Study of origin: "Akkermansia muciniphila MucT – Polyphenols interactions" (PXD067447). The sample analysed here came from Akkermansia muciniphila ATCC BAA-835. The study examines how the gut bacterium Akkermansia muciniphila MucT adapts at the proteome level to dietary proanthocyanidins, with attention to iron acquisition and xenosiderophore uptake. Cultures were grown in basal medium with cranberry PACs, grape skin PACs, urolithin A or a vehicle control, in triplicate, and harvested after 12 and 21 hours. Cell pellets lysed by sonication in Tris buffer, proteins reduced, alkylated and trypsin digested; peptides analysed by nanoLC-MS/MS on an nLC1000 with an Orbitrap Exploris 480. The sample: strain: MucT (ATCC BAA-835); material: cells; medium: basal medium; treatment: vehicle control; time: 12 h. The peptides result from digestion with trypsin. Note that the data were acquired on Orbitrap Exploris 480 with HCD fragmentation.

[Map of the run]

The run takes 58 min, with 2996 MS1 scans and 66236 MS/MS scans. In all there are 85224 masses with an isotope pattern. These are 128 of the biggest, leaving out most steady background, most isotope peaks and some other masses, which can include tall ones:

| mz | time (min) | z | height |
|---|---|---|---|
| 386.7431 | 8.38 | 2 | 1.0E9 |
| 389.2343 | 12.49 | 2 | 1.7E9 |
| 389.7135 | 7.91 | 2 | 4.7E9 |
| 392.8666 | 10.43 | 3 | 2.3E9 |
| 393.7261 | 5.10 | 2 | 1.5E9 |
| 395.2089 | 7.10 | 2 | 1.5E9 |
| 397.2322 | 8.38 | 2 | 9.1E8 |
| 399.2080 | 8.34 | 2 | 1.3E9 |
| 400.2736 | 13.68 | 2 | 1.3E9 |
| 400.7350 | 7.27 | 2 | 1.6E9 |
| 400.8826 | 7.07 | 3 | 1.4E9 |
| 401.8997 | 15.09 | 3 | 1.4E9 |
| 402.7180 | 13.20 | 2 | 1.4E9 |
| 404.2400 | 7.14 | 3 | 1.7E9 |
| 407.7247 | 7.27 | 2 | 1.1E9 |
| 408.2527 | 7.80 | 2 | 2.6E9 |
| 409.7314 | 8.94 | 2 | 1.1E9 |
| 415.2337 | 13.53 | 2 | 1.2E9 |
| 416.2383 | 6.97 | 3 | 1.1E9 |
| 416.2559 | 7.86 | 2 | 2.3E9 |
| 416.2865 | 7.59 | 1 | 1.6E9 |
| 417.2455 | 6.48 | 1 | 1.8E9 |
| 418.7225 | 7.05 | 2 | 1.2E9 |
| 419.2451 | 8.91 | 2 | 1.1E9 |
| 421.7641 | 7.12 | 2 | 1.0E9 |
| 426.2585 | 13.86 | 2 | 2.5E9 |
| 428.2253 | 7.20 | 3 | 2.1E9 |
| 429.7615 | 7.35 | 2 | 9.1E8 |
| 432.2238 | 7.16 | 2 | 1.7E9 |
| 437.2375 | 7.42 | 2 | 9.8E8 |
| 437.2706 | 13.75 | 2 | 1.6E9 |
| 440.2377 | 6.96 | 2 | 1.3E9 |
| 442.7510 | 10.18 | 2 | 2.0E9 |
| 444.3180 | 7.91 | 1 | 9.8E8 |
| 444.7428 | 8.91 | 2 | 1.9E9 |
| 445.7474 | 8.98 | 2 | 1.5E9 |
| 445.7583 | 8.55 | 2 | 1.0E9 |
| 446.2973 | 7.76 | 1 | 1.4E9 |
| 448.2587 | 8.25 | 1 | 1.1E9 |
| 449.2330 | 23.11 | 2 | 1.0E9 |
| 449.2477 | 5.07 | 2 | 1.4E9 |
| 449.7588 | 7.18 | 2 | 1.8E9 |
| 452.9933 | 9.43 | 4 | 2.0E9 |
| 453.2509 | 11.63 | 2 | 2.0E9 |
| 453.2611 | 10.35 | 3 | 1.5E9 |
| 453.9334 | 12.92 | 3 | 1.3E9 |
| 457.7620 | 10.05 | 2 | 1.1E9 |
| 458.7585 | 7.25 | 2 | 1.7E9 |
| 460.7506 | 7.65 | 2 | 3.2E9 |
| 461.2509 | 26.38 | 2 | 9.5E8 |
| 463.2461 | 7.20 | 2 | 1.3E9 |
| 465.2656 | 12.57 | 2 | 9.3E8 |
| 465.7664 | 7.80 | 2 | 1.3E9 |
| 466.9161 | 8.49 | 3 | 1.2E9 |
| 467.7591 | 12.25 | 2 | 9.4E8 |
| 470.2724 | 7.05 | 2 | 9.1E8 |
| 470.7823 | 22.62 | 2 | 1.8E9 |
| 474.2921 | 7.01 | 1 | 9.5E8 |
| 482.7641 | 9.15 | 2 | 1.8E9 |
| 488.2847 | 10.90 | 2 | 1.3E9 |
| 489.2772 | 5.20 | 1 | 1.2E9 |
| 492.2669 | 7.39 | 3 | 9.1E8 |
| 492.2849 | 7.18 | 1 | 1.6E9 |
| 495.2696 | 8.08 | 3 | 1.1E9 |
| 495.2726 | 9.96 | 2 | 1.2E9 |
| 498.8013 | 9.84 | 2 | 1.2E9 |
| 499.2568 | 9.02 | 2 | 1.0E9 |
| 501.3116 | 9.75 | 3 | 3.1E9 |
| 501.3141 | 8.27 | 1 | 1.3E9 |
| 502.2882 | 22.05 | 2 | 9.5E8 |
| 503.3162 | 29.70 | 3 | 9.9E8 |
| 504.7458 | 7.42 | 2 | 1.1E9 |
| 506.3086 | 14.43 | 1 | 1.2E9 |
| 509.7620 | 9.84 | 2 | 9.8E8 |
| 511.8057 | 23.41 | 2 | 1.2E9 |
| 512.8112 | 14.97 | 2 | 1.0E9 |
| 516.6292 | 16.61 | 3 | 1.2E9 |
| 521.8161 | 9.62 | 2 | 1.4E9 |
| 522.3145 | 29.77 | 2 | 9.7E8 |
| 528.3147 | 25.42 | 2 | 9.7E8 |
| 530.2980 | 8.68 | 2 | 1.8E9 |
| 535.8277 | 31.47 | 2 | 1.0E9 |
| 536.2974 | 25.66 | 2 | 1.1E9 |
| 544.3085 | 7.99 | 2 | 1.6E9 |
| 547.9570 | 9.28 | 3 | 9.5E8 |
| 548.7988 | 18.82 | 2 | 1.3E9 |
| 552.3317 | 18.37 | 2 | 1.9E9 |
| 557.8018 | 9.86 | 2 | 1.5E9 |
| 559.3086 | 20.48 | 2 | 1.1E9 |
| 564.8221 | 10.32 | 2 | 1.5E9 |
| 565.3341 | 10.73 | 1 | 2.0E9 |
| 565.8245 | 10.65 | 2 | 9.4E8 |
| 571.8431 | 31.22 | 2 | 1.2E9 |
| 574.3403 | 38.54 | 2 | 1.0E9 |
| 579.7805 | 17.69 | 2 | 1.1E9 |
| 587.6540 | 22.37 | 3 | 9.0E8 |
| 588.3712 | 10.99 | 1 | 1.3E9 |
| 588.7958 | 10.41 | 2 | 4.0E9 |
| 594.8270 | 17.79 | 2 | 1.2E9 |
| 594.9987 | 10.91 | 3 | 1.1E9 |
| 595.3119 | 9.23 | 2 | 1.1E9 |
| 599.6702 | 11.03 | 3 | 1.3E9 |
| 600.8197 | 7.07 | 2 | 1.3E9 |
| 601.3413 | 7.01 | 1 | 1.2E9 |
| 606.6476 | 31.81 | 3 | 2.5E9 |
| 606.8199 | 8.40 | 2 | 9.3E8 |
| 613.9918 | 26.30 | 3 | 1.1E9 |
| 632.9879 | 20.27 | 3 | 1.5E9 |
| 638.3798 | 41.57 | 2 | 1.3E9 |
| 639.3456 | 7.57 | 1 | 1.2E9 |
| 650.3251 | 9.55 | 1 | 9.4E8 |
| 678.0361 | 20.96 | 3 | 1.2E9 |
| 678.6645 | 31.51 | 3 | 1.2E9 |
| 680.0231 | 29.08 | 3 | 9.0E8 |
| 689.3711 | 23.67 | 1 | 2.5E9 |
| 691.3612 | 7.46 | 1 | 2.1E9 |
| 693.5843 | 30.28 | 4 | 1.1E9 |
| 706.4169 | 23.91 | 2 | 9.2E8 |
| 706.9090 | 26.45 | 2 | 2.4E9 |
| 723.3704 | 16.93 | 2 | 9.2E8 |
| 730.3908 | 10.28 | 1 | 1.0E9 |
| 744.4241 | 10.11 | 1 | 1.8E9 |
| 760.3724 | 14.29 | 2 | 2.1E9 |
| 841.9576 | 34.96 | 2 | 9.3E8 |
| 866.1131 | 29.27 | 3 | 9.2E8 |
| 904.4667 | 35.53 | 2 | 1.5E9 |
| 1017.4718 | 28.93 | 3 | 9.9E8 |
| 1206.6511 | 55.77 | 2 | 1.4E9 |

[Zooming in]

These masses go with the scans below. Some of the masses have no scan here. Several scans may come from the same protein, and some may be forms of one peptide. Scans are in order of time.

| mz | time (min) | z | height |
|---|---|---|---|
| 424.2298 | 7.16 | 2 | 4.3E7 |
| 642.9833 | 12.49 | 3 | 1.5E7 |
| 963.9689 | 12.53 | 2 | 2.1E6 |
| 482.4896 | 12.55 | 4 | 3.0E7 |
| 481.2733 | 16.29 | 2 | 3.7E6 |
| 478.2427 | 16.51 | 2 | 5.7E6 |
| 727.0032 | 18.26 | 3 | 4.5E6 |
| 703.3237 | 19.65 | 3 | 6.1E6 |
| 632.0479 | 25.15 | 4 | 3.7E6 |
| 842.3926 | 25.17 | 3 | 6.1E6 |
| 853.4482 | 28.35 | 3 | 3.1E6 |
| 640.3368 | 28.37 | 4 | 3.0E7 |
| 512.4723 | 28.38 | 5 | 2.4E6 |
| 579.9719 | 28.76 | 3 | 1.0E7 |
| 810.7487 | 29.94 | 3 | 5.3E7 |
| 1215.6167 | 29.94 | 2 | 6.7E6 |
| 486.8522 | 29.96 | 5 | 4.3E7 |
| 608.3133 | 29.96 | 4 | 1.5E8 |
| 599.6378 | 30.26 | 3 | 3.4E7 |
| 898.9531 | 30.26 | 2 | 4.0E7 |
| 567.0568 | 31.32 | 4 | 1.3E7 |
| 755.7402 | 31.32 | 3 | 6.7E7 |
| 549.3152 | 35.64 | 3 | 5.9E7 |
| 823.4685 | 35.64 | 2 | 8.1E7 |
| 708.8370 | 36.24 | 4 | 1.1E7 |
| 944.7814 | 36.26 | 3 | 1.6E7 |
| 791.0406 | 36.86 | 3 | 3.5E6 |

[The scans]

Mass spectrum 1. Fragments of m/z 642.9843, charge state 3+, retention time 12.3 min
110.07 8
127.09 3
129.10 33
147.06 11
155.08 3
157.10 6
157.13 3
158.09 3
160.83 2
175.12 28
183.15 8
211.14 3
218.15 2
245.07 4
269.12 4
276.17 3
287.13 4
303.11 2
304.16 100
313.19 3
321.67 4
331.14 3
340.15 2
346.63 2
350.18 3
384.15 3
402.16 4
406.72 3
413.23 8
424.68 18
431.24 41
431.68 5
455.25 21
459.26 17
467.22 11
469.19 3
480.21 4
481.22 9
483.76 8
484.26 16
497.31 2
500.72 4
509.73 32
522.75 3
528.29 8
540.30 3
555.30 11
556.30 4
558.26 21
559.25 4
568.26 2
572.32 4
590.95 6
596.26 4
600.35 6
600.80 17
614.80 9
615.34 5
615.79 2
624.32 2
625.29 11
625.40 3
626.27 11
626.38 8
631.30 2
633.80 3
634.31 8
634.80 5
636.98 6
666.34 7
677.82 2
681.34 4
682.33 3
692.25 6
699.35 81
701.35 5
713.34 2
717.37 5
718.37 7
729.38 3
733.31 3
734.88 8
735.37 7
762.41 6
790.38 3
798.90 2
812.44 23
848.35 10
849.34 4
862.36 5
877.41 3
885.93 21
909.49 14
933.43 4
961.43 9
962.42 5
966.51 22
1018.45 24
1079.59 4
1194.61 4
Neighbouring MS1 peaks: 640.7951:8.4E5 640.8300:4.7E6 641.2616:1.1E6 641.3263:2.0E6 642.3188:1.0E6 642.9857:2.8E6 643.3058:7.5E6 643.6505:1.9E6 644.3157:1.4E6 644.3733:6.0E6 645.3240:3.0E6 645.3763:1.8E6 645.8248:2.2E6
Explained peaks: [(175.12, "y1 +R"), (276.17, "y2 +T"), (413.23, "y3 +H"), (484.26, "y4 +A"), (555.30, "y5 +A"), (321.67, "y6²⁺ +S"), (699.35, "y7 +G"), (350.18, "y7²⁺"), (812.44, "y8 +L"), (406.72, "y8²⁺"), (909.49, "y9 +P"), (455.25, "y9²⁺"), (966.51, "y10 +G"), (483.76, "y10²⁺"), (1079.59, "y11 +L"), (540.30, "y11²⁺"), (1194.61, "y12 +D"), (666.34, "y13²⁺ +H"), (734.88, "y14²⁺ +H"), (798.90, "y15²⁺ +Q"), (885.93, "y16²⁺ +C[+71.0371]"), (157.10, "b2 +GV"), (331.14, "b3 +C[+71.0371]"), (596.26, "b5 +QH"), (733.31, "b6 +H"), (848.35, "b7 +D"), (424.68, "b7²⁺"), (961.43, "b8 +L"), (481.22, "b8²⁺"), (1018.45, "b9 +G"), (509.73, "b9²⁺"), (558.26, "b10²⁺ +P"), (614.80, "b11²⁺ +L"), (158.09, "y1-NH3"), (624.32, "y6-H2O"), (681.34, "y7-H2O"), (682.33, "y7-NH3"), (790.38, "y15-NH3²⁺"), (877.41, "y16-NH3²⁺"), (500.72, "b9-H2O²⁺"), (634.31, "b12-H2O²⁺"), (634.80, "b12-NH3²⁺"), (677.82, "b13-H2O²⁺"), (713.34, "b14-H2O²⁺"), (129.10, "a2"), (636.98, "prec-H2O³⁺"), (127.09, "internal GP-CO"), (155.08, "internal GP"), (183.15, "internal PL-CO"), (211.14, "internal PL"), (287.13, "internal GSAA"), (303.11, "internal C[+71.0371]Q"), (110.07, "immonium H")]
Interpretation: GVC[+71.0371]QHHDLGPLGSAAHTR
Confidence: high
Source protein: Glycoside hydrolase family 2 sugar binding (Amuc_0290, B2UMS6)

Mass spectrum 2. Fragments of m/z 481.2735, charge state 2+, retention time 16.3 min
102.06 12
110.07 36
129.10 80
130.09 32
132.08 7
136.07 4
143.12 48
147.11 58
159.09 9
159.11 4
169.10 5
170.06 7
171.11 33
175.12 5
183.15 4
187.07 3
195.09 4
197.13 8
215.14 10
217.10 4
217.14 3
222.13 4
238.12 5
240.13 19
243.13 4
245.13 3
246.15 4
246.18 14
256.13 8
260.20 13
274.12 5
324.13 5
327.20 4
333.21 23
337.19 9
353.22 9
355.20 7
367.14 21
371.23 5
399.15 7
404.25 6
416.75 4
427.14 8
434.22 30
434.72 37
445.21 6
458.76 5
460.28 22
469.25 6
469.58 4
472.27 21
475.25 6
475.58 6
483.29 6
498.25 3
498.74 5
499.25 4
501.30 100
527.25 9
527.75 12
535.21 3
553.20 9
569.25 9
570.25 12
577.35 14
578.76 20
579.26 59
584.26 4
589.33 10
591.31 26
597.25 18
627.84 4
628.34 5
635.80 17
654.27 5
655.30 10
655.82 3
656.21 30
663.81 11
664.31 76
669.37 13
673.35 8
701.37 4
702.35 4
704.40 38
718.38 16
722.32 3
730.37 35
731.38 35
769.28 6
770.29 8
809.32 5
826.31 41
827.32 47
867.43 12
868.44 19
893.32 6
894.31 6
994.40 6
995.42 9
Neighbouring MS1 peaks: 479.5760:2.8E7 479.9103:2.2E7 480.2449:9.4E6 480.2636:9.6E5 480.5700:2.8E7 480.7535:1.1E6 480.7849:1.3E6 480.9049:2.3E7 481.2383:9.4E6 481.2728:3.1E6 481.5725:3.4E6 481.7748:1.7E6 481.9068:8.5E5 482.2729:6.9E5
Explained peaks: [(147.11, "y1 +K"), (260.20, "y2 +L"), (460.28, "y4 +AE"), (591.31, "y5 +M"), (704.40, "y6 +L"), (416.75, "y7²⁺ +K"), (371.23, "b3 +EKL"), (702.35, "b6 +MAE"), (129.10, "y1-H2O"), (130.09, "y1-NH3"), (222.13, "y4-NH3²⁺"), (240.13, "b2-H2O"), (353.22, "b3-H2O"), (102.06, "a1"), (472.27, "prec-H2O²⁺")]
Interpretation: EKLMAELK
Confidence: very high
Source protein: Glycoside hydrolase family 2 sugar binding (Amuc_0290, B2UMS6)
Likely also present: LGICGEHGGDPASVK [z=3] - b2 171.11, y2 246.18, y3 333.21, y4 404.25, y5 501.30, y7 673.35, y8 730.37, y9 867.43

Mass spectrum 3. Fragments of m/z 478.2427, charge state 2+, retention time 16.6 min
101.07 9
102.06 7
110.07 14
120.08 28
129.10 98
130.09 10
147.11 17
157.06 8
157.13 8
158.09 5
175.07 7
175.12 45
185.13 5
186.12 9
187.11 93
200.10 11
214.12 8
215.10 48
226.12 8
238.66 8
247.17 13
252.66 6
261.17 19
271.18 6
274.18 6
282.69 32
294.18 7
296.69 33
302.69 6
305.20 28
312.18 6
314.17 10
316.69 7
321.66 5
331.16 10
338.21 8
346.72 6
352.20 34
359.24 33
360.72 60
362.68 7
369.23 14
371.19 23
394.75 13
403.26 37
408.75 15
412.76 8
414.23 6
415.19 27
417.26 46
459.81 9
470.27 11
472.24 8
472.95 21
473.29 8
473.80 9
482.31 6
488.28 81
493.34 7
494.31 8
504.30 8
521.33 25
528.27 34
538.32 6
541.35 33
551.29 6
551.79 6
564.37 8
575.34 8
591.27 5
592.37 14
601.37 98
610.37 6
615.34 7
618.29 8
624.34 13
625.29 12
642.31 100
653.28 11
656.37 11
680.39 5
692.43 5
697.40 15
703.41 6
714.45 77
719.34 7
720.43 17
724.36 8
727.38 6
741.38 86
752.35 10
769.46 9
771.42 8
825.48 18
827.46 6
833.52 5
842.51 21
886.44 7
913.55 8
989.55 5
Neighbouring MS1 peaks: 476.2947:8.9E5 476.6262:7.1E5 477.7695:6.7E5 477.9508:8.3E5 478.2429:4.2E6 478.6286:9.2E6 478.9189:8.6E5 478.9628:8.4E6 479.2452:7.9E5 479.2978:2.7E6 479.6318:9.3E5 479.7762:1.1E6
Explained peaks: [(175.12, "y1 +R"), (312.18, "y2 +H"), (415.19, "y3 +C"), (528.27, "y4 +L"), (642.31, "y5 +N"), (321.66, "y5²⁺"), (741.38, "y6 +V"), (371.19, "y6²⁺"), (215.10, "b2 +DV"), (314.17, "b3 +V"), (158.09, "y1-NH3"), (625.29, "y5-NH3"), (724.36, "y6-NH3"), (362.68, "y6-NH3²⁺"), (187.11, "a2"), (110.07, "immonium H")]
Interpretation: DVVNLCHR
Confidence: very high
Source protein: Glycoside hydrolase family 2 sugar binding (Amuc_0290, B2UMS6)
Likely also present: KRVHAQLLEALR [z=3] - y3 359.24, y4 488.28, b4 521.33, b5 592.37, y5 601.37, y6 714.45, b6 720.43, y7 842.51, y8 913.55

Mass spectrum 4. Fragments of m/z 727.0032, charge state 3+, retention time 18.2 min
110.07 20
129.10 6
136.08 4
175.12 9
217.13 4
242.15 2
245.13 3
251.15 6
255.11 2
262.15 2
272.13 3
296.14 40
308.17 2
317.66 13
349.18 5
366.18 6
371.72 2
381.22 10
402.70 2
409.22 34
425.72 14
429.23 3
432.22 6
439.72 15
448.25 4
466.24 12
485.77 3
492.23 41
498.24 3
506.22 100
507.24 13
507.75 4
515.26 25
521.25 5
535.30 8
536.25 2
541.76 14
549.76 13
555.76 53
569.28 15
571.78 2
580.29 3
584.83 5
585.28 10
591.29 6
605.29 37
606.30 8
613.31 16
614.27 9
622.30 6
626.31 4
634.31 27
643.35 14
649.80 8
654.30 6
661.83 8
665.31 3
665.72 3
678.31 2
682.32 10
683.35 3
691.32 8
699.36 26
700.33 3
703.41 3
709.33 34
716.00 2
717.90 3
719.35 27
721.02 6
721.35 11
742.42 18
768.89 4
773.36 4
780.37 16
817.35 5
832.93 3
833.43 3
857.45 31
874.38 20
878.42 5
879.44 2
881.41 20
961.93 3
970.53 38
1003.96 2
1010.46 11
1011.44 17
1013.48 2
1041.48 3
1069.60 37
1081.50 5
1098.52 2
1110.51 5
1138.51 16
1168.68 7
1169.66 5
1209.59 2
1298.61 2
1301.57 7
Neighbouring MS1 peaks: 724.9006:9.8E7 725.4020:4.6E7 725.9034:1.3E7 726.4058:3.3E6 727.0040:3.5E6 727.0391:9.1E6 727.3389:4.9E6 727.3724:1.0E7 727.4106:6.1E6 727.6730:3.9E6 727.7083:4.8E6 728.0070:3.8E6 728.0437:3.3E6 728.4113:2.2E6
Explained peaks: [(175.12, "y1 +R"), (262.15, "y2 +S"), (349.18, "y3 +S"), (448.25, "y4 +V"), (622.30, "y5 +C[+71.0371]"), (709.33, "y6 +S"), (780.37, "y7 +A"), (881.41, "y8 +T"), (1010.46, "y9 +E"), (1081.50, "y10 +A"), (1138.51, "y11 +G"), (1301.57, "y12 +Y"), (773.36, "y14²⁺ +PF"), (272.13, "b2 +DR"), (634.31, "b5 +PHQ"), (317.66, "b5²⁺"), (366.18, "b6²⁺ +P"), (878.42, "b7 +F"), (439.72, "b7²⁺"), (1041.48, "b8 +Y"), (521.25, "b8²⁺"), (1098.52, "b9 +G"), (549.76, "b9²⁺"), (585.28, "b10²⁺ +A"), (1298.61, "b11 +E"), (649.80, "b11²⁺"), (700.33, "b12²⁺ +T"), (691.32, "y6-H2O"), (255.11, "b2-NH3"), (536.25, "internal QPFY"), (110.07, "immonium H"), (136.08, "immonium Y")]
Interpretation: DRPHQPFYGAETASC[+71.0371]VSSR
Confidence: high
Source protein: Glycoside hydrolase family 2 sugar binding (Amuc_0290, B2UMS6)

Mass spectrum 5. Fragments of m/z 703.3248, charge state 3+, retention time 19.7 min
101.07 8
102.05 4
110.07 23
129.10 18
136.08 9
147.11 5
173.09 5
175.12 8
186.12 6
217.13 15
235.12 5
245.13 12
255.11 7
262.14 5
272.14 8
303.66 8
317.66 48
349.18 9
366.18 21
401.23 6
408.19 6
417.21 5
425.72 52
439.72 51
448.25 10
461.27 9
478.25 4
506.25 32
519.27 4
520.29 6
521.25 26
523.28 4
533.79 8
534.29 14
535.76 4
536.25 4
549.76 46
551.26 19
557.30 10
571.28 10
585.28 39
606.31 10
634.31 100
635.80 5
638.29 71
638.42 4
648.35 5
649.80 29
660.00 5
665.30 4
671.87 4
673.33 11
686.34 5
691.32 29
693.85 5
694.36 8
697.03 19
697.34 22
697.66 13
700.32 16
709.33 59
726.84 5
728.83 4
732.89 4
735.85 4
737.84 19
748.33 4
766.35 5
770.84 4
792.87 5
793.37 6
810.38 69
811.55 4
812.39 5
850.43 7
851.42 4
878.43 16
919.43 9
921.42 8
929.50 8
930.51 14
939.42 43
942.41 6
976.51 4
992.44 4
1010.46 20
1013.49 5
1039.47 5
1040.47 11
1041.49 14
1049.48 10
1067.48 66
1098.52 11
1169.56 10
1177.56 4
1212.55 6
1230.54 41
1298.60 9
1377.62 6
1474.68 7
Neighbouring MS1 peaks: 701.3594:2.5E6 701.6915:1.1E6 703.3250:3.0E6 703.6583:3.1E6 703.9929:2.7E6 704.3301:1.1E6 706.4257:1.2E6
Against scan 4, the neutral mass is about 71.04 Da lighter. The peaks in common include scan 4's b9²⁺, b10²⁺, b11, b11²⁺, b12²⁺, y1, y3 and y4. Moved by the same mass: scan 4's y5 to 551.26, y6 to 638.29, y7 to 709.33, y8 to 810.38, y9 to 939.42.
Explained peaks: [(175.12, "y1 +R"), (349.18, "y3 +SS"), (448.25, "y4 +V"), (551.26, "y5 +C"), (638.29, "y6 +S"), (709.33, "y7 +A"), (810.38, "y8 +T"), (939.42, "y9 +E"), (1010.46, "y10 +A"), (1067.48, "y11 +G"), (1230.54, "y12 +Y"), (1377.62, "y13 +F"), (1474.68, "y14 +P"), (737.84, "y14²⁺"), (272.14, "b2 +DR"), (506.25, "b4 +PH"), (634.31, "b5 +Q"), (317.66, "b5²⁺"), (366.18, "b6²⁺ +P"), (878.43, "b7 +F"), (439.72, "b7²⁺"), (1041.49, "b8 +Y"), (521.25, "b8²⁺"), (1098.52, "b9 +G"), (549.76, "b9²⁺"), (1169.56, "b10 +A"), (585.28, "b10²⁺"), (1298.60, "b11 +E"), (649.80, "b11²⁺"), (700.32, "b12²⁺ +T"), (735.85, "b13²⁺ +A"), (245.13, "y2-NH3"), (691.32, "y7-H2O"), (921.42, "y9-H2O"), (992.44, "y10-H2O"), (1049.48, "y11-H2O"), (728.83, "y14-H2O²⁺"), (792.87, "y15-H2O²⁺"), (255.11, "b2-NH3"), (726.84, "b13-H2O²⁺"), (770.84, "b14-NH3²⁺"), (478.25, "a4"), (606.31, "a5"), (850.43, "a7"), (1013.49, "a8"), (173.09, "internal TA"), (235.12, "internal PH"), (408.19, "internal PFY"), (536.25, "internal QPFY"), (665.30, "internal PFYGAE"), (101.07, "immonium Q"), (102.05, "immonium E"), (110.07, "immonium H"), (136.08, "immonium Y"), (793.37, "y15-H2O²⁺+i")]
Interpretation: DRPHQPFYGAETASCVSSR
Confidence: very high
Source protein: Glycoside hydrolase family 2 sugar binding (Amuc_0290, B2UMS6)

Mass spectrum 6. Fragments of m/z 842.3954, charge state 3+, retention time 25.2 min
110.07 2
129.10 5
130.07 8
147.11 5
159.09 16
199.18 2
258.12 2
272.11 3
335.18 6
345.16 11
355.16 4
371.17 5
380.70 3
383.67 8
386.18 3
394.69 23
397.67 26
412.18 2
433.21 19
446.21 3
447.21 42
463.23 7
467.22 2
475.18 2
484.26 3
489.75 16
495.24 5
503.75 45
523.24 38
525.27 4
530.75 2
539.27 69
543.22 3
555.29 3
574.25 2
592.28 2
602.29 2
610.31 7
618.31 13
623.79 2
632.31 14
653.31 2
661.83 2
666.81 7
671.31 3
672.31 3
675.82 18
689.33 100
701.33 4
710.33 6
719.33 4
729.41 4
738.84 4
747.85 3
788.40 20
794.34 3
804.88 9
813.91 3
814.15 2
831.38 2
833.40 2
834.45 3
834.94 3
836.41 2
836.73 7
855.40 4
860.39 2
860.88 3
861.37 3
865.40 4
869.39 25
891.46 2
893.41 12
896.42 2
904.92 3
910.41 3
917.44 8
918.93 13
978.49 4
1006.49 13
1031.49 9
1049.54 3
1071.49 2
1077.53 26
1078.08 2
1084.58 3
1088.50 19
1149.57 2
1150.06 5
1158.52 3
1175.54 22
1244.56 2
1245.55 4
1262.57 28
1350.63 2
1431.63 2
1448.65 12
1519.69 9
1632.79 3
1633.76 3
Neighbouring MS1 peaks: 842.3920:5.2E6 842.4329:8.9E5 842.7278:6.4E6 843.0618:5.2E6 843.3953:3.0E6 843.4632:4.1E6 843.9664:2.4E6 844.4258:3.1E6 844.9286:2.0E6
Explained peaks: [(147.11, "y1 +K"), (335.18, "y3 +GM"), (463.23, "y4 +Q"), (592.28, "y5 +E"), (689.33, "y6 +P"), (788.40, "y7 +V"), (917.44, "y8 +E"), (1031.49, "y9 +N"), (1088.50, "y10 +G"), (1175.54, "y11 +S"), (1262.57, "y12 +S"), (1448.65, "y13 +W"), (1519.69, "y14 +A"), (386.18, "b3 +DRN"), (523.24, "b4 +H"), (794.34, "b6 +PC[+71.0371]"), (397.67, "b6²⁺"), (893.41, "b7 +V"), (447.21, "b7²⁺"), (1006.49, "b8 +I"), (503.75, "b8²⁺"), (1077.53, "b9 +A"), (539.27, "b9²⁺"), (632.31, "b10²⁺ +W"), (1350.63, "b11 +S"), (675.82, "b11²⁺"), (719.33, "b12²⁺ +S"), (747.85, "b13²⁺ +G"), (804.88, "b14²⁺ +N"), (869.39, "b15²⁺ +E"), (918.93, "b16²⁺ +V"), (129.10, "y1-H2O"), (446.21, "y4-NH3"), (671.31, "y6-H2O"), (672.31, "y6-NH3"), (1071.49, "y10-NH3"), (1158.52, "y11-NH3"), (1244.56, "y12-H2O"), (1245.55, "y12-NH3"), (1431.63, "y13-NH3"), (602.29, "b5-H2O"), (530.75, "b9-NH3²⁺"), (623.79, "b10-NH3²⁺"), (666.81, "b11-H2O²⁺"), (710.33, "b12-H2O²⁺"), (738.84, "b13-H2O²⁺"), (860.39, "b15-H2O²⁺"), (860.88, "b15-NH3²⁺"), (910.41, "b16-NH3²⁺"), (495.24, "a4"), (978.49, "a8"), (1049.54, "a9"), (258.12, "internal AW"), (272.11, "internal PC[+71.0371]"), (355.16, "internal PEQ"), (412.18, "internal PEQG"), (484.26, "internal PC[+71.0371]VI"), (543.22, "internal PEQGM"), (555.29, "internal PC[+71.0371]VIA"), (110.07, "immonium H"), (159.09, "immonium W")]
Interpretation: DRNHPC[+71.0371]VIAWSSGNEVPEQGMK
Confidence: moderate
Source protein: Glycoside hydrolase family 2 sugar binding (Amuc_0290, B2UMS6), if the peptide is right

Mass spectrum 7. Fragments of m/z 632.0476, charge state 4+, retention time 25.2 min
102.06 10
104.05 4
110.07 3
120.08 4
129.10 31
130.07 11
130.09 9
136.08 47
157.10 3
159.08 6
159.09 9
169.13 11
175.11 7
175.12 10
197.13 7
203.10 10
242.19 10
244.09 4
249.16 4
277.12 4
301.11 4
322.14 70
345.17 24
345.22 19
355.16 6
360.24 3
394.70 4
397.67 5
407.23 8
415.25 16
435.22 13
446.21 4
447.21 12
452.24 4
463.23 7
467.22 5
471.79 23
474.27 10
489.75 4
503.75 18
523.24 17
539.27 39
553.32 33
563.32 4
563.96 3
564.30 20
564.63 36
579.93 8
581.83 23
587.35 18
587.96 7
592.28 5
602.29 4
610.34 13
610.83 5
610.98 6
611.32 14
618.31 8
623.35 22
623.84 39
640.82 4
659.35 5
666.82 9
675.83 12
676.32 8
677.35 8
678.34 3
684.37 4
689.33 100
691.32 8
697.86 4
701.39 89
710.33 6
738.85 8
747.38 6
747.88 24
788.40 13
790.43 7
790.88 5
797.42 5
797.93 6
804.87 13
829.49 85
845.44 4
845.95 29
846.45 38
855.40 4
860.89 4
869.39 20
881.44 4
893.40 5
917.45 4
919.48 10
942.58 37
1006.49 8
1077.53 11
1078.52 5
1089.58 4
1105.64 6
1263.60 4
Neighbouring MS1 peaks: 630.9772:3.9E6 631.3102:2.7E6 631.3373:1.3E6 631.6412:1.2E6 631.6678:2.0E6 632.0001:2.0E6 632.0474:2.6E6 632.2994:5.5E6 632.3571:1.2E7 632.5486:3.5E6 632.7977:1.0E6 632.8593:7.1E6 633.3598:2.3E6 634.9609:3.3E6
Explained peaks: [(463.23, "y4"), (592.28, "y5 +E"), (689.33, "y6 +P"), (345.17, "y6²⁺"), (788.40, "y7 +V"), (523.24, "b4"), (397.67, "b6²⁺ +PC[+71.0371]"), (893.40, "b7 +V"), (447.21, "b7²⁺"), (1006.49, "b8 +I"), (503.75, "b8²⁺"), (1077.53, "b9 +A"), (539.27, "b9²⁺"), (1263.60, "b10 +W"), (675.83, "b11²⁺ +S"), (804.87, "b14²⁺ +SGN"), (869.39, "b15²⁺ +E"), (579.93, "b15³⁺"), (129.10, "y1-H2O"), (130.09, "y1-NH3"), (446.21, "y4-NH3"), (666.82, "b11-H2O²⁺"), (710.33, "b12-H2O²⁺"), (738.85, "b13-H2O²⁺"), (301.11, "internal GNE"), (355.16, "internal PEQ"), (102.06, "immonium E"), (104.05, "immonium M"), (110.07, "immonium H"), (159.09, "immonium W")]
Interpretation: DRNHPC[+71.0371]VIAWSSGNEVPEQGMK
Confidence: moderate
Source protein: Glycoside hydrolase family 2 sugar binding (Amuc_0290, B2UMS6), if the peptide is right

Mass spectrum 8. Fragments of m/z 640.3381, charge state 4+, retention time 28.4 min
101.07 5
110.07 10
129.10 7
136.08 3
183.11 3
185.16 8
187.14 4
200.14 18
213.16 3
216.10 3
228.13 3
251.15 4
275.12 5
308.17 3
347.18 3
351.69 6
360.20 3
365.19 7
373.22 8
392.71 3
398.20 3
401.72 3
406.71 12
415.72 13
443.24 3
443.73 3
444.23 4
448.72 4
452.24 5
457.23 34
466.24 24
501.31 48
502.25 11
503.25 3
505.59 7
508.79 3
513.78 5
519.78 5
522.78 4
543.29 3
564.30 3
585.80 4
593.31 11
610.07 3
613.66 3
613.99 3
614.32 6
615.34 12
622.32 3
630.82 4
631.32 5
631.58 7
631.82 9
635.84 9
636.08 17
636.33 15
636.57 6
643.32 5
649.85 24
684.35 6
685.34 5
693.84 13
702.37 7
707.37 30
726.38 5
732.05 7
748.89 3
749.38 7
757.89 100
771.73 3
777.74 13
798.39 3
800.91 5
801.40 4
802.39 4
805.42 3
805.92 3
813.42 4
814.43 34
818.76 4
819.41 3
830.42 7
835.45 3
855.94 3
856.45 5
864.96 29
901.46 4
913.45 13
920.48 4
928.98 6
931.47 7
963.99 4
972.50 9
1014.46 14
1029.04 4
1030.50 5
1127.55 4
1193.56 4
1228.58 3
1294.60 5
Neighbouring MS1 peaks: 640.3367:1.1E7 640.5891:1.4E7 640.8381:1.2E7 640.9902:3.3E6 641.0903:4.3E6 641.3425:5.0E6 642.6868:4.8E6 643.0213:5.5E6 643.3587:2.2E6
Explained peaks: [(501.31, "y4"), (519.78, "y8²⁺"), (593.31, "y9²⁺ +F"), (649.85, "y10²⁺ +L"), (707.37, "y11²⁺ +D"), (757.89, "y12²⁺ +T"), (505.59, "y12³⁺"), (814.43, "y13²⁺ +L"), (543.29, "y13³⁺"), (864.96, "y14²⁺ +T"), (928.98, "y15²⁺ +Q"), (972.50, "y16²⁺ +S"), (1029.04, "y17²⁺ +I"), (732.05, "y18³⁺ +H"), (777.74, "y19³⁺ +H"), (228.13, "b2 +NL"), (365.19, "b3 +H"), (502.25, "b4 +H"), (615.34, "b5 +I"), (308.17, "b5²⁺"), (702.37, "b6 +S"), (351.69, "b6²⁺"), (830.42, "b7 +Q"), (415.72, "b7²⁺"), (931.47, "b8 +T"), (466.24, "b8²⁺"), (522.78, "b9²⁺ +L"), (630.82, "b11²⁺ +TD"), (129.10, "y1-H2O"), (748.89, "y12-H2O²⁺"), (749.38, "y12-NH3²⁺"), (805.42, "y13-H2O²⁺"), (805.92, "y13-NH3²⁺"), (855.94, "y14-H2O²⁺"), (856.45, "y14-NH3²⁺"), (920.48, "y15-NH3²⁺"), (963.99, "y16-NH3²⁺"), (347.18, "b3-H2O"), (684.35, "b6-H2O"), (685.34, "b6-NH3"), (406.71, "b7-H2O²⁺"), (457.23, "b8-H2O²⁺"), (513.78, "b9-H2O²⁺"), (564.30, "b10-H2O²⁺"), (200.14, "a2"), (635.84, "prec-H2O⁴⁺"), (636.08, "prec-NH3⁴⁺"), (216.10, "internal SQ"), (251.15, "internal LH"), (275.12, "internal HH"), (101.07, "immonium Q"), (110.07, "immonium H"), (631.32, "b11²⁺+i"), (636.33, "prec-NH3⁴⁺+i")]
Interpretation: NLHHISQTLTDLFHREDPTRK
Confidence: very high
Source protein: Glycoside hydrolase family 2 sugar binding (Amuc_0290, B2UMS6)

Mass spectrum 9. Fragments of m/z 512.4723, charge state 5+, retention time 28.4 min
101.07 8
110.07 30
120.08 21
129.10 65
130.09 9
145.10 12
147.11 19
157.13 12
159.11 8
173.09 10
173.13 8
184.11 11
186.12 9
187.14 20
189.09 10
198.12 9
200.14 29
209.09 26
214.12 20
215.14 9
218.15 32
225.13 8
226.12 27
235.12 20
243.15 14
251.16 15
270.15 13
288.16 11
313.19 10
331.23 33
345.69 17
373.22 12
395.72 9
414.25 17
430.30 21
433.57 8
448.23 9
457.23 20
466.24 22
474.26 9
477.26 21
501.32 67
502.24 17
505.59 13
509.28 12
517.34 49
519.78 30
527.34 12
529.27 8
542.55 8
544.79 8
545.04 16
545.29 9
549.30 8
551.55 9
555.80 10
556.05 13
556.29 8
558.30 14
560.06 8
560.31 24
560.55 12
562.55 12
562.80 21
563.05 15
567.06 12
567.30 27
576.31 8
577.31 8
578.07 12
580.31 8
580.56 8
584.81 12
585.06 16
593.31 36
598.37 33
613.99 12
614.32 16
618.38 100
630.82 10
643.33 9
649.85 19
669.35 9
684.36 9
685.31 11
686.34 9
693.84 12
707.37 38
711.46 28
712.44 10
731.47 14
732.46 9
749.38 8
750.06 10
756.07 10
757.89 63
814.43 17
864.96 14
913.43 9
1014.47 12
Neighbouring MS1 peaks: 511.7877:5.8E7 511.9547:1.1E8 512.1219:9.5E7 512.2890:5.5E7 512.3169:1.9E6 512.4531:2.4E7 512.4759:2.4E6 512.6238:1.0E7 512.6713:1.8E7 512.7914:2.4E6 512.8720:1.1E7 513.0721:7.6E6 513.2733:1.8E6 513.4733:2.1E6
The same neutral mass as scan 8, in a different charge state and at about the same time. The peaks in common include that scan's y8²⁺, y9²⁺, y10²⁺, y11²⁺, y12²⁺, y12³⁺, y13²⁺ and y14²⁺.
Explained peaks: [(147.11, "y1 +K"), (501.32, "y4 +PTR"), (251.16, "y4²⁺"), (519.78, "y8²⁺"), (593.31, "y9²⁺ +F"), (649.85, "y10²⁺ +L"), (433.57, "y10³⁺"), (707.37, "y11²⁺ +D"), (757.89, "y12²⁺ +T"), (505.59, "y12³⁺"), (814.43, "y13²⁺ +L"), (864.96, "y14²⁺ +T"), (466.24, "b8²⁺"), (630.82, "b11²⁺ +LTD"), (129.10, "y1-H2O"), (130.09, "y1-NH3"), (749.38, "y12-NH3²⁺"), (684.36, "b6-H2O"), (457.23, "b8-H2O²⁺"), (200.14, "a2"), (101.07, "immonium Q"), (110.07, "immonium H"), (120.08, "immonium F")]
Interpretation: NLHHISQTLTDLFHREDPTRK
Confidence: high
Source protein: Glycoside hydrolase family 2 sugar binding (Amuc_0290, B2UMS6)

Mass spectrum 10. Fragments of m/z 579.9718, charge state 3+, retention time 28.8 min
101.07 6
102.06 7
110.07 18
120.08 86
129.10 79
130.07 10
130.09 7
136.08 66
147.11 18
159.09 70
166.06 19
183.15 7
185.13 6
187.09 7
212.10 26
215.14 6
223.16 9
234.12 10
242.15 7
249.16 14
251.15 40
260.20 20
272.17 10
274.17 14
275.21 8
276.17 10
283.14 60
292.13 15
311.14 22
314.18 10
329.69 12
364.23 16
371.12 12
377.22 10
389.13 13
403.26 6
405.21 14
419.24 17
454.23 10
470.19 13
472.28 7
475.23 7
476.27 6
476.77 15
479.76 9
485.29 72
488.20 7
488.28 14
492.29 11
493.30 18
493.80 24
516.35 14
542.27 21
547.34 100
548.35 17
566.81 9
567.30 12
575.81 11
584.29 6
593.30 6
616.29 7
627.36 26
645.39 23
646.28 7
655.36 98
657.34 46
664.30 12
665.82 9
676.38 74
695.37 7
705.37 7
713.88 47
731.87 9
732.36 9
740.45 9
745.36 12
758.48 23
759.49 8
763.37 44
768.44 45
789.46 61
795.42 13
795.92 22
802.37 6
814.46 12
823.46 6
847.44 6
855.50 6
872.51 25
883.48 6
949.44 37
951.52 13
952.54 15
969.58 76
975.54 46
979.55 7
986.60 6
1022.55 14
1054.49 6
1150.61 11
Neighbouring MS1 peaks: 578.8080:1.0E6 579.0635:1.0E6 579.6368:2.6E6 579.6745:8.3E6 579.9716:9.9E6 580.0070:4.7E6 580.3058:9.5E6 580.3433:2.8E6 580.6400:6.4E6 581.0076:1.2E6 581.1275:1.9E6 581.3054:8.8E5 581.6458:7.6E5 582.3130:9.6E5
Explained peaks: [(147.11, "y1 +K"), (260.20, "y2 +L"), (472.28, "y4 +PD"), (814.46, "y6 +WR"), (951.52, "y7 +H"), (476.27, "y7²⁺"), (1022.55, "y8 +A"), (1150.61, "y9 +Q"), (575.81, "y9²⁺"), (657.34, "y10²⁺ +Y"), (713.88, "y11²⁺ +I"), (795.42, "y12²⁺ +Y"), (311.14, "b2 +FY"), (129.10, "y1-H2O"), (130.09, "y1-NH3"), (566.81, "y9-H2O²⁺"), (567.30, "y9-NH3²⁺"), (705.37, "y11-NH3²⁺"), (283.14, "a2"), (405.21, "internal IYQ"), (101.07, "immonium Q"), (110.07, "immonium H"), (120.08, "immonium F"), (136.08, "immonium Y"), (159.09, "immonium W"), (795.92, "y12²⁺+i")]
Interpretation: FYIYQAHWRPDLK selected as M+1
Confidence: very high
Source protein: Glycoside hydrolase family 2 sugar binding (Amuc_0290, B2UMS6)

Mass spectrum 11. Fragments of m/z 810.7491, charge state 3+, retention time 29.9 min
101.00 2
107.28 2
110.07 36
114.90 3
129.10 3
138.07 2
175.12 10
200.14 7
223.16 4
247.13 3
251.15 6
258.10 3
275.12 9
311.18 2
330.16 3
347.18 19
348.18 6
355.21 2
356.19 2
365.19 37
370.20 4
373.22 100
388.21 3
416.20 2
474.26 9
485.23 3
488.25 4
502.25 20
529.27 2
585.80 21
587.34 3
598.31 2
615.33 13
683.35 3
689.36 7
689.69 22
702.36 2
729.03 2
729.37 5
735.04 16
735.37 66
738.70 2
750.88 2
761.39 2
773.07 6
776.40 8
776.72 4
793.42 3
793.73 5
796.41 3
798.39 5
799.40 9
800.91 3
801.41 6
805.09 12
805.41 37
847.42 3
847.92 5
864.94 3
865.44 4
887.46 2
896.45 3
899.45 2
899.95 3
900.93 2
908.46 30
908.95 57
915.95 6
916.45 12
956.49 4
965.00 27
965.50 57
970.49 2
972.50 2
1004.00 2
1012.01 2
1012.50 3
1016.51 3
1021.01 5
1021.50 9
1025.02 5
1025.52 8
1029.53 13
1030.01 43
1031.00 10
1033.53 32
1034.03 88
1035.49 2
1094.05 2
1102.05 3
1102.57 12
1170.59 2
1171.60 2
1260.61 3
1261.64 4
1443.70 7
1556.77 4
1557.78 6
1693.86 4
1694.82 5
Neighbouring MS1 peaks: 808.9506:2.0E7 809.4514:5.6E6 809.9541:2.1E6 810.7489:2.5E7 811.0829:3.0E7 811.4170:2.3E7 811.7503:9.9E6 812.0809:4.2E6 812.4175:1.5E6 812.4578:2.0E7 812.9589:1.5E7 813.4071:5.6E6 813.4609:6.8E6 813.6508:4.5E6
Compared with scan 8, the neutral mass is about 128.10 Da lighter. Shared peaks include that scan's b3, b4, b5 and b6. Moved by the same mass, divided by the ion's charge: that scan's y4 to 373.22 (y3 here), y10²⁺ to 585.80 (y9²⁺ here), y14²⁺ to 800.91 (y13²⁺ here), y15²⁺ to 864.94 (y14²⁺ here), y16²⁺ to 908.46 (y15²⁺ here).
Explained peaks: [(175.12, "y1 +R"), (373.22, "y3 +PT"), (488.25, "y4 +D"), (1170.59, "y9"), (585.80, "y9²⁺"), (800.91, "y13²⁺"), (864.94, "y14²⁺ +Q"), (908.46, "y15²⁺ +S"), (965.00, "y16²⁺ +I"), (1033.53, "y17²⁺ +H"), (689.36, "y17³⁺"), (1102.05, "y18²⁺ +H"), (735.04, "y18³⁺"), (365.19, "b3 +NLH"), (502.25, "b4 +H"), (615.33, "b5 +I"), (702.36, "b6 +S"), (355.21, "y3-H2O"), (356.19, "y3-NH3"), (899.45, "y15-H2O²⁺"), (899.95, "y15-NH3²⁺"), (956.49, "y16-NH3²⁺"), (1025.02, "y17-NH3²⁺"), (347.18, "b3-H2O"), (485.23, "b4-NH3"), (598.31, "b5-NH3"), (1021.01, "b17-NH3²⁺"), (200.14, "a2"), (474.26, "a4"), (587.34, "a5"), (388.21, "internal LHH"), (110.07, "immonium H"), (865.44, "y14²⁺+i"), (908.95, "y15²⁺+i"), (965.50, "y16²⁺+i"), (1025.52, "y17-NH3²⁺+i"), (1171.60, "y9+i")]
Interpretation: NLHHISQTLTDLFHREDPTR
Confidence: very high
Source protein: Glycoside hydrolase family 2 sugar binding (Amuc_0290, B2UMS6)

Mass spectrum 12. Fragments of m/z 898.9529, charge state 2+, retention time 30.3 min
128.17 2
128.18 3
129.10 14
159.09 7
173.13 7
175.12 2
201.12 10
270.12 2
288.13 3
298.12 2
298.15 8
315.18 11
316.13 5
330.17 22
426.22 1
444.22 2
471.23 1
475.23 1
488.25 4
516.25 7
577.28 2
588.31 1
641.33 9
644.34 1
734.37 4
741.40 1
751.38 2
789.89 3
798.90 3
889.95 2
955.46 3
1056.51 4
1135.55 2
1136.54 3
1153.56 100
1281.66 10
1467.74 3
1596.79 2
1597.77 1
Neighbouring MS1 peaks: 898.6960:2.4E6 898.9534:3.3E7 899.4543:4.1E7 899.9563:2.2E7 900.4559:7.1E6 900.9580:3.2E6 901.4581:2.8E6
Explained peaks: [(175.12, "y1 +R"), (475.23, "y4 +NGE"), (588.31, "y5 +L"), (751.38, "y6 +Y"), (955.46, "y8 +GF"), (1056.51, "y9 +T"), (1153.56, "y10 +P"), (577.28, "y10²⁺"), (1281.66, "y11 +K"), (641.33, "y11²⁺"), (1467.74, "y12 +W"), (734.37, "y12²⁺"), (1596.79, "y13 +E"), (798.90, "y13²⁺"), (201.12, "b2 +TV"), (330.17, "b3 +E"), (516.25, "b4 +W"), (644.34, "b5 +K"), (741.40, "b6 +P"), (1135.55, "y10-H2O"), (1136.54, "y10-NH3"), (789.89, "y13-H2O²⁺"), (173.13, "a2"), (488.25, "a4"), (889.95, "prec-H2O²⁺"), (288.13, "internal EW-CO"), (298.12, "internal EW-H2O"), (315.18, "internal WK"), (316.13, "internal EW"), (426.22, "internal EWK-H2O"), (444.22, "internal EWK"), (159.09, "immonium W")]
Interpretation: TVEWKPTGFYLNGER
Confidence: very high
Source protein: Glycoside hydrolase family 2 sugar binding (Amuc_0290, B2UMS6)

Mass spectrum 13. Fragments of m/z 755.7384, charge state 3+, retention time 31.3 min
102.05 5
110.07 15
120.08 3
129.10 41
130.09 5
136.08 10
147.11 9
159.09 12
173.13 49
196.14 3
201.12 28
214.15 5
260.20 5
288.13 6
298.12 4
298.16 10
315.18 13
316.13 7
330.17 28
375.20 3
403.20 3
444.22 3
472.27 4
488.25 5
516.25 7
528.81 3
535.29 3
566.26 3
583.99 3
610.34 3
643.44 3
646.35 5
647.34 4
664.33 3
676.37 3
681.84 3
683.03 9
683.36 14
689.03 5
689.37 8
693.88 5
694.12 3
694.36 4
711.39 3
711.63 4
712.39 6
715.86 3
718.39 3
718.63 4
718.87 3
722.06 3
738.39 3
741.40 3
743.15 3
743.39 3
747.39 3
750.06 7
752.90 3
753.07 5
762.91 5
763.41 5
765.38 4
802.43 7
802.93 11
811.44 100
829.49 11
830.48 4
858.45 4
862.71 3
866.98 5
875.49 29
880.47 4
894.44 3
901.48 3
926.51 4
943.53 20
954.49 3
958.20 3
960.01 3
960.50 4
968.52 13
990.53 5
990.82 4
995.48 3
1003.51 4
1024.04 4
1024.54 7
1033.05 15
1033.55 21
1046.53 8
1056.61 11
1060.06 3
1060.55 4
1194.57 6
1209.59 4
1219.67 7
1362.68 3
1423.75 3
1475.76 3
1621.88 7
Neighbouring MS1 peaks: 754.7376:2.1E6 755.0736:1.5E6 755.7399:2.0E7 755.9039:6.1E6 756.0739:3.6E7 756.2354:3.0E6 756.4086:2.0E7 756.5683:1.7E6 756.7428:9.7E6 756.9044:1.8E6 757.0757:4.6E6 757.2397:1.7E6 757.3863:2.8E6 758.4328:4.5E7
Relative to scan 12, this peptide measures about 468.30 Da heavier. Recurring here: that scan's b2, b3, b4 and b6. Shifted by that mass, divided by the ion's charge: that scan's y4 to 943.53 (y8 here), y5 to 1056.61 (y9 here), y6 to 1219.67 (y10 here), y10 to 1621.88 (y14 here), y10²⁺ to 811.44 (y14²⁺ here).
Explained peaks: [(147.11, "y1 +K"), (260.20, "y2 +L"), (829.49, "y7"), (943.53, "y8 +N"), (472.27, "y8²⁺"), (1056.61, "y9 +L"), (528.81, "y9²⁺"), (1219.67, "y10 +Y"), (610.34, "y10²⁺"), (712.39, "y12²⁺ +GF"), (762.91, "y13²⁺ +T"), (1621.88, "y14 +P"), (811.44, "y14²⁺"), (875.49, "y15²⁺ +K"), (968.52, "y16²⁺ +W"), (1033.05, "y17²⁺ +E"), (689.03, "y17³⁺"), (722.06, "y18³⁺ +V"), (201.12, "b2 +TV"), (330.17, "b3 +E"), (516.25, "b4 +W"), (741.40, "b6 +KP"), (1046.53, "b9 +TGF"), (1209.59, "b10 +Y"), (718.87, "b12²⁺ +LN"), (1003.51, "b17²⁺"), (1060.06, "b18²⁺ +L"), (129.10, "y1-H2O"), (130.09, "y1-NH3"), (926.51, "y8-NH3"), (802.43, "y14-H2O²⁺"), (802.93, "y14-NH3²⁺"), (866.98, "y15-NH3²⁺"), (960.01, "y16-NH3²⁺"), (1024.04, "y17-H2O²⁺"), (1024.54, "y17-NH3²⁺"), (173.13, "a2"), (488.25, "a4"), (750.06, "prec-NH3³⁺"), (288.13, "internal EW-CO"), (298.12, "internal EW-H2O"), (315.18, "internal WK"), (316.13, "internal EW"), (403.20, "internal PTGF"), (444.22, "internal EWK"), (566.26, "internal PTGFY"), (102.05, "immonium E"), (120.08, "immonium F"), (136.08, "immonium Y"), (159.09, "immonium W"), (689.37, "y17³⁺+i"), (763.41, "y13²⁺+i"), (960.50, "y16-NH3²⁺+i"), (1033.55, "y17²⁺+i"), (1060.55, "b18²⁺+i")]
Interpretation: TVEWKPTGFYLNGERVQLK
Confidence: very high
Source protein: Glycoside hydrolase family 2 sugar binding (Amuc_0290, B2UMS6)

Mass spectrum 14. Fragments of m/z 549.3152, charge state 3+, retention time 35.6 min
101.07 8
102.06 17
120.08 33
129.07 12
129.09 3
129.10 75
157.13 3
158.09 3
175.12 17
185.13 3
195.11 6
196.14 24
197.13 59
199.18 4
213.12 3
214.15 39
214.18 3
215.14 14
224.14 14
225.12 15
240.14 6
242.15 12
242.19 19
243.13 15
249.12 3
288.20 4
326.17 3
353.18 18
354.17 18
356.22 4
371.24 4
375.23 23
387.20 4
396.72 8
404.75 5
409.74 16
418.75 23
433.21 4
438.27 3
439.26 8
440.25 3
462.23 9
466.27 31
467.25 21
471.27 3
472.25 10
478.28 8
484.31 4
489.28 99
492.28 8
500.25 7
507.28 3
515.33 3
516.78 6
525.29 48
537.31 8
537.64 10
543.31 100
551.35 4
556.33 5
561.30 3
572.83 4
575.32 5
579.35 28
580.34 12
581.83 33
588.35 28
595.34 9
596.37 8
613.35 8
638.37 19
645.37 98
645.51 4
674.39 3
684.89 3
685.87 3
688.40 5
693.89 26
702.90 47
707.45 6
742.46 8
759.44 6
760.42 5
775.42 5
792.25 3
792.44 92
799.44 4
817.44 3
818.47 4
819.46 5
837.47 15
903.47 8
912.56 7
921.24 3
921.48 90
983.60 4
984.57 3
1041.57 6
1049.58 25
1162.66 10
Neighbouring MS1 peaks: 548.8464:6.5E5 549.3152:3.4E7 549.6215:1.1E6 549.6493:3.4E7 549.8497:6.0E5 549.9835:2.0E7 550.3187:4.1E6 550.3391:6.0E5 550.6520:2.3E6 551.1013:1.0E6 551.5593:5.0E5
Explained peaks: [(175.12, "y1 +R"), (288.20, "y2 +I"), (375.23, "y3 +S"), (489.28, "y4 +N"), (588.35, "y5 +V"), (645.37, "y6 +G"), (792.44, "y7 +F"), (396.72, "y7²⁺"), (921.48, "y8 +E"), (1049.58, "y9 +K"), (525.29, "y9²⁺"), (1162.66, "y10 +L"), (581.83, "y10²⁺"), (638.37, "y11²⁺ +I"), (702.90, "y12²⁺ +E"), (759.44, "y13²⁺ +I"), (242.15, "b2 +QI"), (158.09, "y1-NH3"), (471.27, "y4-H2O"), (472.25, "y4-NH3"), (775.42, "y7-NH3"), (903.47, "y8-H2O"), (516.78, "y9-NH3²⁺"), (572.83, "y10-H2O²⁺"), (693.89, "y12-H2O²⁺"), (224.14, "b2-H2O"), (225.12, "b2-NH3"), (353.18, "b3-H2O"), (354.17, "b3-NH3"), (466.27, "b4-H2O"), (467.25, "b4-NH3"), (579.35, "b5-H2O"), (580.34, "b5-NH3"), (707.45, "b6-H2O"), (837.47, "b7-NH3"), (418.75, "b7-H2O²⁺"), (492.28, "b8-H2O²⁺"), (1041.57, "b9-NH3"), (101.07, "a1"), (214.15, "a2"), (543.31, "prec-H2O³⁺"), (215.14, "internal IE-CO"), (242.19, "internal LK"), (243.13, "internal IE"), (356.22, "internal IEI"), (433.21, "internal EFGV"), (462.23, "internal KEFG"), (484.31, "internal EILK"), (102.06, "immonium E"), (120.08, "immonium F")]
Interpretation: QIEILKEFGVNSIR
Confidence: very high
Source protein: Glycoside hydrolase family 2 sugar binding (Amuc_0290, B2UMS6)

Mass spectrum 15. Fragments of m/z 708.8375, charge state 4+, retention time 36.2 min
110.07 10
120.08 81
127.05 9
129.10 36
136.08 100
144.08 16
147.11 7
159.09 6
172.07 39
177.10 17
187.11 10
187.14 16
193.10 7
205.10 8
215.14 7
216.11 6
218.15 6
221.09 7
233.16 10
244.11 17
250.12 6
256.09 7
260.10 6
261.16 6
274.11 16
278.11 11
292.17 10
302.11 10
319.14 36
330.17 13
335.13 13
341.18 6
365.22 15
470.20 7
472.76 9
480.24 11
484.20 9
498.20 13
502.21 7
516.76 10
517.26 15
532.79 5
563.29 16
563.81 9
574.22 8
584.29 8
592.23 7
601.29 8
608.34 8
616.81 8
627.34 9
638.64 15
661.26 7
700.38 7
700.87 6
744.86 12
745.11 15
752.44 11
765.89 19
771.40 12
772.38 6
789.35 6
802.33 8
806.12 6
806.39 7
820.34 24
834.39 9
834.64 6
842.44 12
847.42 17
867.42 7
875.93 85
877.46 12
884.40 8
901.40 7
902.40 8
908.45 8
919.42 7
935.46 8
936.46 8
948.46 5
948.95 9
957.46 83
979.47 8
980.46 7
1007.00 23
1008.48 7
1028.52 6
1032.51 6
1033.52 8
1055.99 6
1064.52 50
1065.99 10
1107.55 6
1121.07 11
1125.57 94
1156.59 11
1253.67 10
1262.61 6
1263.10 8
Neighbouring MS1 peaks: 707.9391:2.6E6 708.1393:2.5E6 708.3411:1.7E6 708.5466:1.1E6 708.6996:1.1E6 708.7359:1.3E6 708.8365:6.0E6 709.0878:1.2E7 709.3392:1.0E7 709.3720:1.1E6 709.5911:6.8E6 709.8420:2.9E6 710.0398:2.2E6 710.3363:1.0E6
Explained peaks: [(147.11, "y1 +K"), (218.15, "y2 +A"), (365.22, "y3 +F"), (480.24, "y4 +D"), (608.34, "y5 +K"), (771.40, "y6 +Y"), (842.44, "y7 +A"), (1028.52, "y8 +W"), (1125.57, "y9 +P"), (563.29, "y9²⁺"), (1253.67, "y10 +K"), (627.34, "y10²⁺"), (765.89, "y12²⁺ +NY"), (847.42, "y13²⁺ +Y"), (875.93, "y14²⁺ +G"), (584.29, "y14³⁺"), (957.46, "y15²⁺ +Y"), (638.64, "y15³⁺"), (1007.00, "y16²⁺ +V"), (1064.52, "y17²⁺ +D"), (1121.07, "y18²⁺ +L"), (172.07, "b2 +NG"), (319.14, "b3 +F"), (592.23, "b6 +GDT"), (820.34, "b8 +LD"), (919.42, "b9 +V"), (129.10, "y1-H2O"), (1107.55, "y9-H2O"), (867.42, "y14-NH3²⁺"), (948.46, "y15-H2O²⁺"), (948.95, "y15-NH3²⁺"), (1055.99, "y17-NH3²⁺"), (302.11, "b3-NH3"), (574.22, "b6-H2O"), (802.33, "b8-H2O"), (901.40, "b9-H2O"), (902.40, "b9-NH3"), (144.08, "a2"), (177.10, "internal GF-CO"), (187.14, "internal TL-CO"), (193.10, "internal YG-CO"), (205.10, "internal GF"), (215.14, "internal TL"), (221.09, "internal YG"), (250.12, "internal YN-CO"), (278.11, "internal YN"), (292.17, "internal YK"), (330.17, "internal DTL"), (335.13, "internal GYN"), (498.20, "internal YGYN"), (120.08, "immonium F"), (136.08, "immonium Y"), (159.09, "immonium W")]
Interpretation: NGFGDTLDVYGYNYKPWAYKDFAK
Confidence: very high
Source protein: Glycoside hydrolase family 2 sugar binding (Amuc_0290, B2UMS6)

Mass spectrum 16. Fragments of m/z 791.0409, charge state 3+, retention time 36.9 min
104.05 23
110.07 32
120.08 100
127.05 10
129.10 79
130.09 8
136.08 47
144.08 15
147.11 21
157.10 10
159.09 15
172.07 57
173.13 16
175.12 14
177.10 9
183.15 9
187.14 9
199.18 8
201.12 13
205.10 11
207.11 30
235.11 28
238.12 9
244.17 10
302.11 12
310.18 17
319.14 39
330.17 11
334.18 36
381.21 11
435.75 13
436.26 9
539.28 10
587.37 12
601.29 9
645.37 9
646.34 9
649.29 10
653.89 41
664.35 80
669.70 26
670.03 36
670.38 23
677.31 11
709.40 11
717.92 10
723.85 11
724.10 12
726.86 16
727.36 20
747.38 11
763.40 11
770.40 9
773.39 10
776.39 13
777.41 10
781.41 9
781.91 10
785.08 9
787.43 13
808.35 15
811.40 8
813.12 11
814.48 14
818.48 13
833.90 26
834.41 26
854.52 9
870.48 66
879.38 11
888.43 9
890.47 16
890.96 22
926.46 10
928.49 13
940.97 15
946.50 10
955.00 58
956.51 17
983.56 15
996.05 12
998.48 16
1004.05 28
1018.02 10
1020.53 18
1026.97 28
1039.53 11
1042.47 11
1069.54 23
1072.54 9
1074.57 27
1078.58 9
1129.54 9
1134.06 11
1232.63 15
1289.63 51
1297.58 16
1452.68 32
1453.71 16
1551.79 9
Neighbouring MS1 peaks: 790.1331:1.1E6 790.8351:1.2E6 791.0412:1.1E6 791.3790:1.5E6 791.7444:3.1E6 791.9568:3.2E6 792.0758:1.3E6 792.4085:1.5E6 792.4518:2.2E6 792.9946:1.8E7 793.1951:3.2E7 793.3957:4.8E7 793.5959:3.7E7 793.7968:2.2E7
Against scan 15, the neutral mass is about 461.22 Da lighter. Shared peaks include that scan's b2, b3 and y1. Shifted by that mass, divided by the ion's charge: scan 15's y6 to 310.18 (y2 here), y7 to 381.21 (y3 here), y9 to 664.35 (y5 here), y15²⁺ to 726.86 (y11²⁺ here), y16²⁺ to 776.39 (y12²⁺ here).
Explained peaks: [(147.11, "y1 +K"), (310.18, "y2 +Y"), (381.21, "y3 +A"), (664.35, "y5 +PW"), (1069.54, "y8 +NYK"), (1232.63, "y9 +Y"), (1289.63, "y10 +G"), (1452.68, "y11 +Y"), (726.86, "y11²⁺"), (1551.79, "y12 +V"), (776.39, "y12²⁺"), (833.90, "y13²⁺ +D"), (940.97, "y15²⁺ +TL"), (998.48, "y16²⁺ +D"), (1026.97, "y17²⁺ +G"), (172.07, "b2 +NG"), (319.14, "b3 +F"), (129.10, "y1-H2O"), (130.09, "y1-NH3"), (302.11, "b3-NH3"), (144.08, "a2"), (330.17, "internal DTL"), (120.08, "immonium F"), (136.08, "immonium Y"), (159.09, "immonium W"), (727.36, "y11²⁺+i")]
Interpretation: NGFGDTLDVYGYNYKPWAYK
Confidence: very high
Source protein: Glycoside hydrolase family 2 sugar binding (Amuc_0290, B2UMS6)

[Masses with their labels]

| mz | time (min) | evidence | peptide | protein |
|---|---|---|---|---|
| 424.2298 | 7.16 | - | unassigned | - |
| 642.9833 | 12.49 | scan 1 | GVC[+71.0371]QHHDLGPLGSAAHTR | Glycoside hydrolase family 2 sugar binding (B2UMS6) |
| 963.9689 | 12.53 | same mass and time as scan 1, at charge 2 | GVC[+71.0371]QHHDLGPLGSAAHTR | Glycoside hydrolase family 2 sugar binding (B2UMS6) |
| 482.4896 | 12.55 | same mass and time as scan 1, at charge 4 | GVC[+71.0371]QHHDLGPLGSAAHTR | Glycoside hydrolase family 2 sugar binding (B2UMS6) |
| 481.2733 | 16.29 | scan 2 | EKLMAELK | Glycoside hydrolase family 2 sugar binding (B2UMS6) |
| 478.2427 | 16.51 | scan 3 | DVVNLCHR | Glycoside hydrolase family 2 sugar binding (B2UMS6) |
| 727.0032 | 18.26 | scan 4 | DRPHQPFYGAETASC[+71.0371]VSSR | Glycoside hydrolase family 2 sugar binding (B2UMS6) |
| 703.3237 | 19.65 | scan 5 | DRPHQPFYGAETASCVSSR | Glycoside hydrolase family 2 sugar binding (B2UMS6) |
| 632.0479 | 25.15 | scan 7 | DRNHPC[+71.0371]VIAWSSGNEVPEQGMK (uncertain) | Glycoside hydrolase family 2 sugar binding (B2UMS6), if the peptide is right |
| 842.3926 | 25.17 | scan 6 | DRNHPC[+71.0371]VIAWSSGNEVPEQGMK (uncertain) | Glycoside hydrolase family 2 sugar binding (B2UMS6), if the peptide is right |
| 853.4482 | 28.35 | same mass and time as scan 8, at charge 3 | NLHHISQTLTDLFHREDPTRK | Glycoside hydrolase family 2 sugar binding (B2UMS6) |
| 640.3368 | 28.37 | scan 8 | NLHHISQTLTDLFHREDPTRK | Glycoside hydrolase family 2 sugar binding (B2UMS6) |
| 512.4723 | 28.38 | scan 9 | NLHHISQTLTDLFHREDPTRK | Glycoside hydrolase family 2 sugar binding (B2UMS6) |
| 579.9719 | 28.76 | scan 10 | FYIYQAHWRPDLK selected as M+1 | Glycoside hydrolase family 2 sugar binding (B2UMS6) |
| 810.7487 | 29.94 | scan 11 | NLHHISQTLTDLFHREDPTR | Glycoside hydrolase family 2 sugar binding (B2UMS6) |
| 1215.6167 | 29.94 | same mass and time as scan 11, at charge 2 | NLHHISQTLTDLFHREDPTR | Glycoside hydrolase family 2 sugar binding (B2UMS6) |
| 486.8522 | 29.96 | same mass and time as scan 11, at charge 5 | NLHHISQTLTDLFHREDPTR | Glycoside hydrolase family 2 sugar binding (B2UMS6) |
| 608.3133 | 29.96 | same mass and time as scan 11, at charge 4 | NLHHISQTLTDLFHREDPTR | Glycoside hydrolase family 2 sugar binding (B2UMS6) |
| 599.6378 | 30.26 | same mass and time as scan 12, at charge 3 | TVEWKPTGFYLNGER | Glycoside hydrolase family 2 sugar binding (B2UMS6) |
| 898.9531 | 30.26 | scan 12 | TVEWKPTGFYLNGER | Glycoside hydrolase family 2 sugar binding (B2UMS6) |
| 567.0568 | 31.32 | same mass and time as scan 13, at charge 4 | TVEWKPTGFYLNGERVQLK | Glycoside hydrolase family 2 sugar binding (B2UMS6) |
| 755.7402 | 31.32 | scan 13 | TVEWKPTGFYLNGERVQLK | Glycoside hydrolase family 2 sugar binding (B2UMS6) |
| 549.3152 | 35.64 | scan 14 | QIEILKEFGVNSIR | Glycoside hydrolase family 2 sugar binding (B2UMS6) |
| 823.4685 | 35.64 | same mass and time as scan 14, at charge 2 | QIEILKEFGVNSIR | Glycoside hydrolase family 2 sugar binding (B2UMS6) |
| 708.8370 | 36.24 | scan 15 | NGFGDTLDVYGYNYKPWAYKDFAK | Glycoside hydrolase family 2 sugar binding (B2UMS6) |
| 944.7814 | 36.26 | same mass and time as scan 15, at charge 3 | NGFGDTLDVYGYNYKPWAYKDFAK | Glycoside hydrolase family 2 sugar binding (B2UMS6) |
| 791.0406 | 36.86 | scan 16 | NGFGDTLDVYGYNYKPWAYK | Glycoside hydrolase family 2 sugar binding (B2UMS6) |

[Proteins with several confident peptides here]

- Scans 1, 2, 3, 4, 5, 8, 9, 10, 11, 12, 13, 14, 15 and 16: 12 peptides of Glycoside hydrolase family 2 sugar binding (Amuc_0290, B2UMS6). These scans cover residues 449-485, 490-503, 551-558, 581-601, 614-656, 738-745 and 771-783 of its 986 residues. Scans 6 and 7 may belong here too.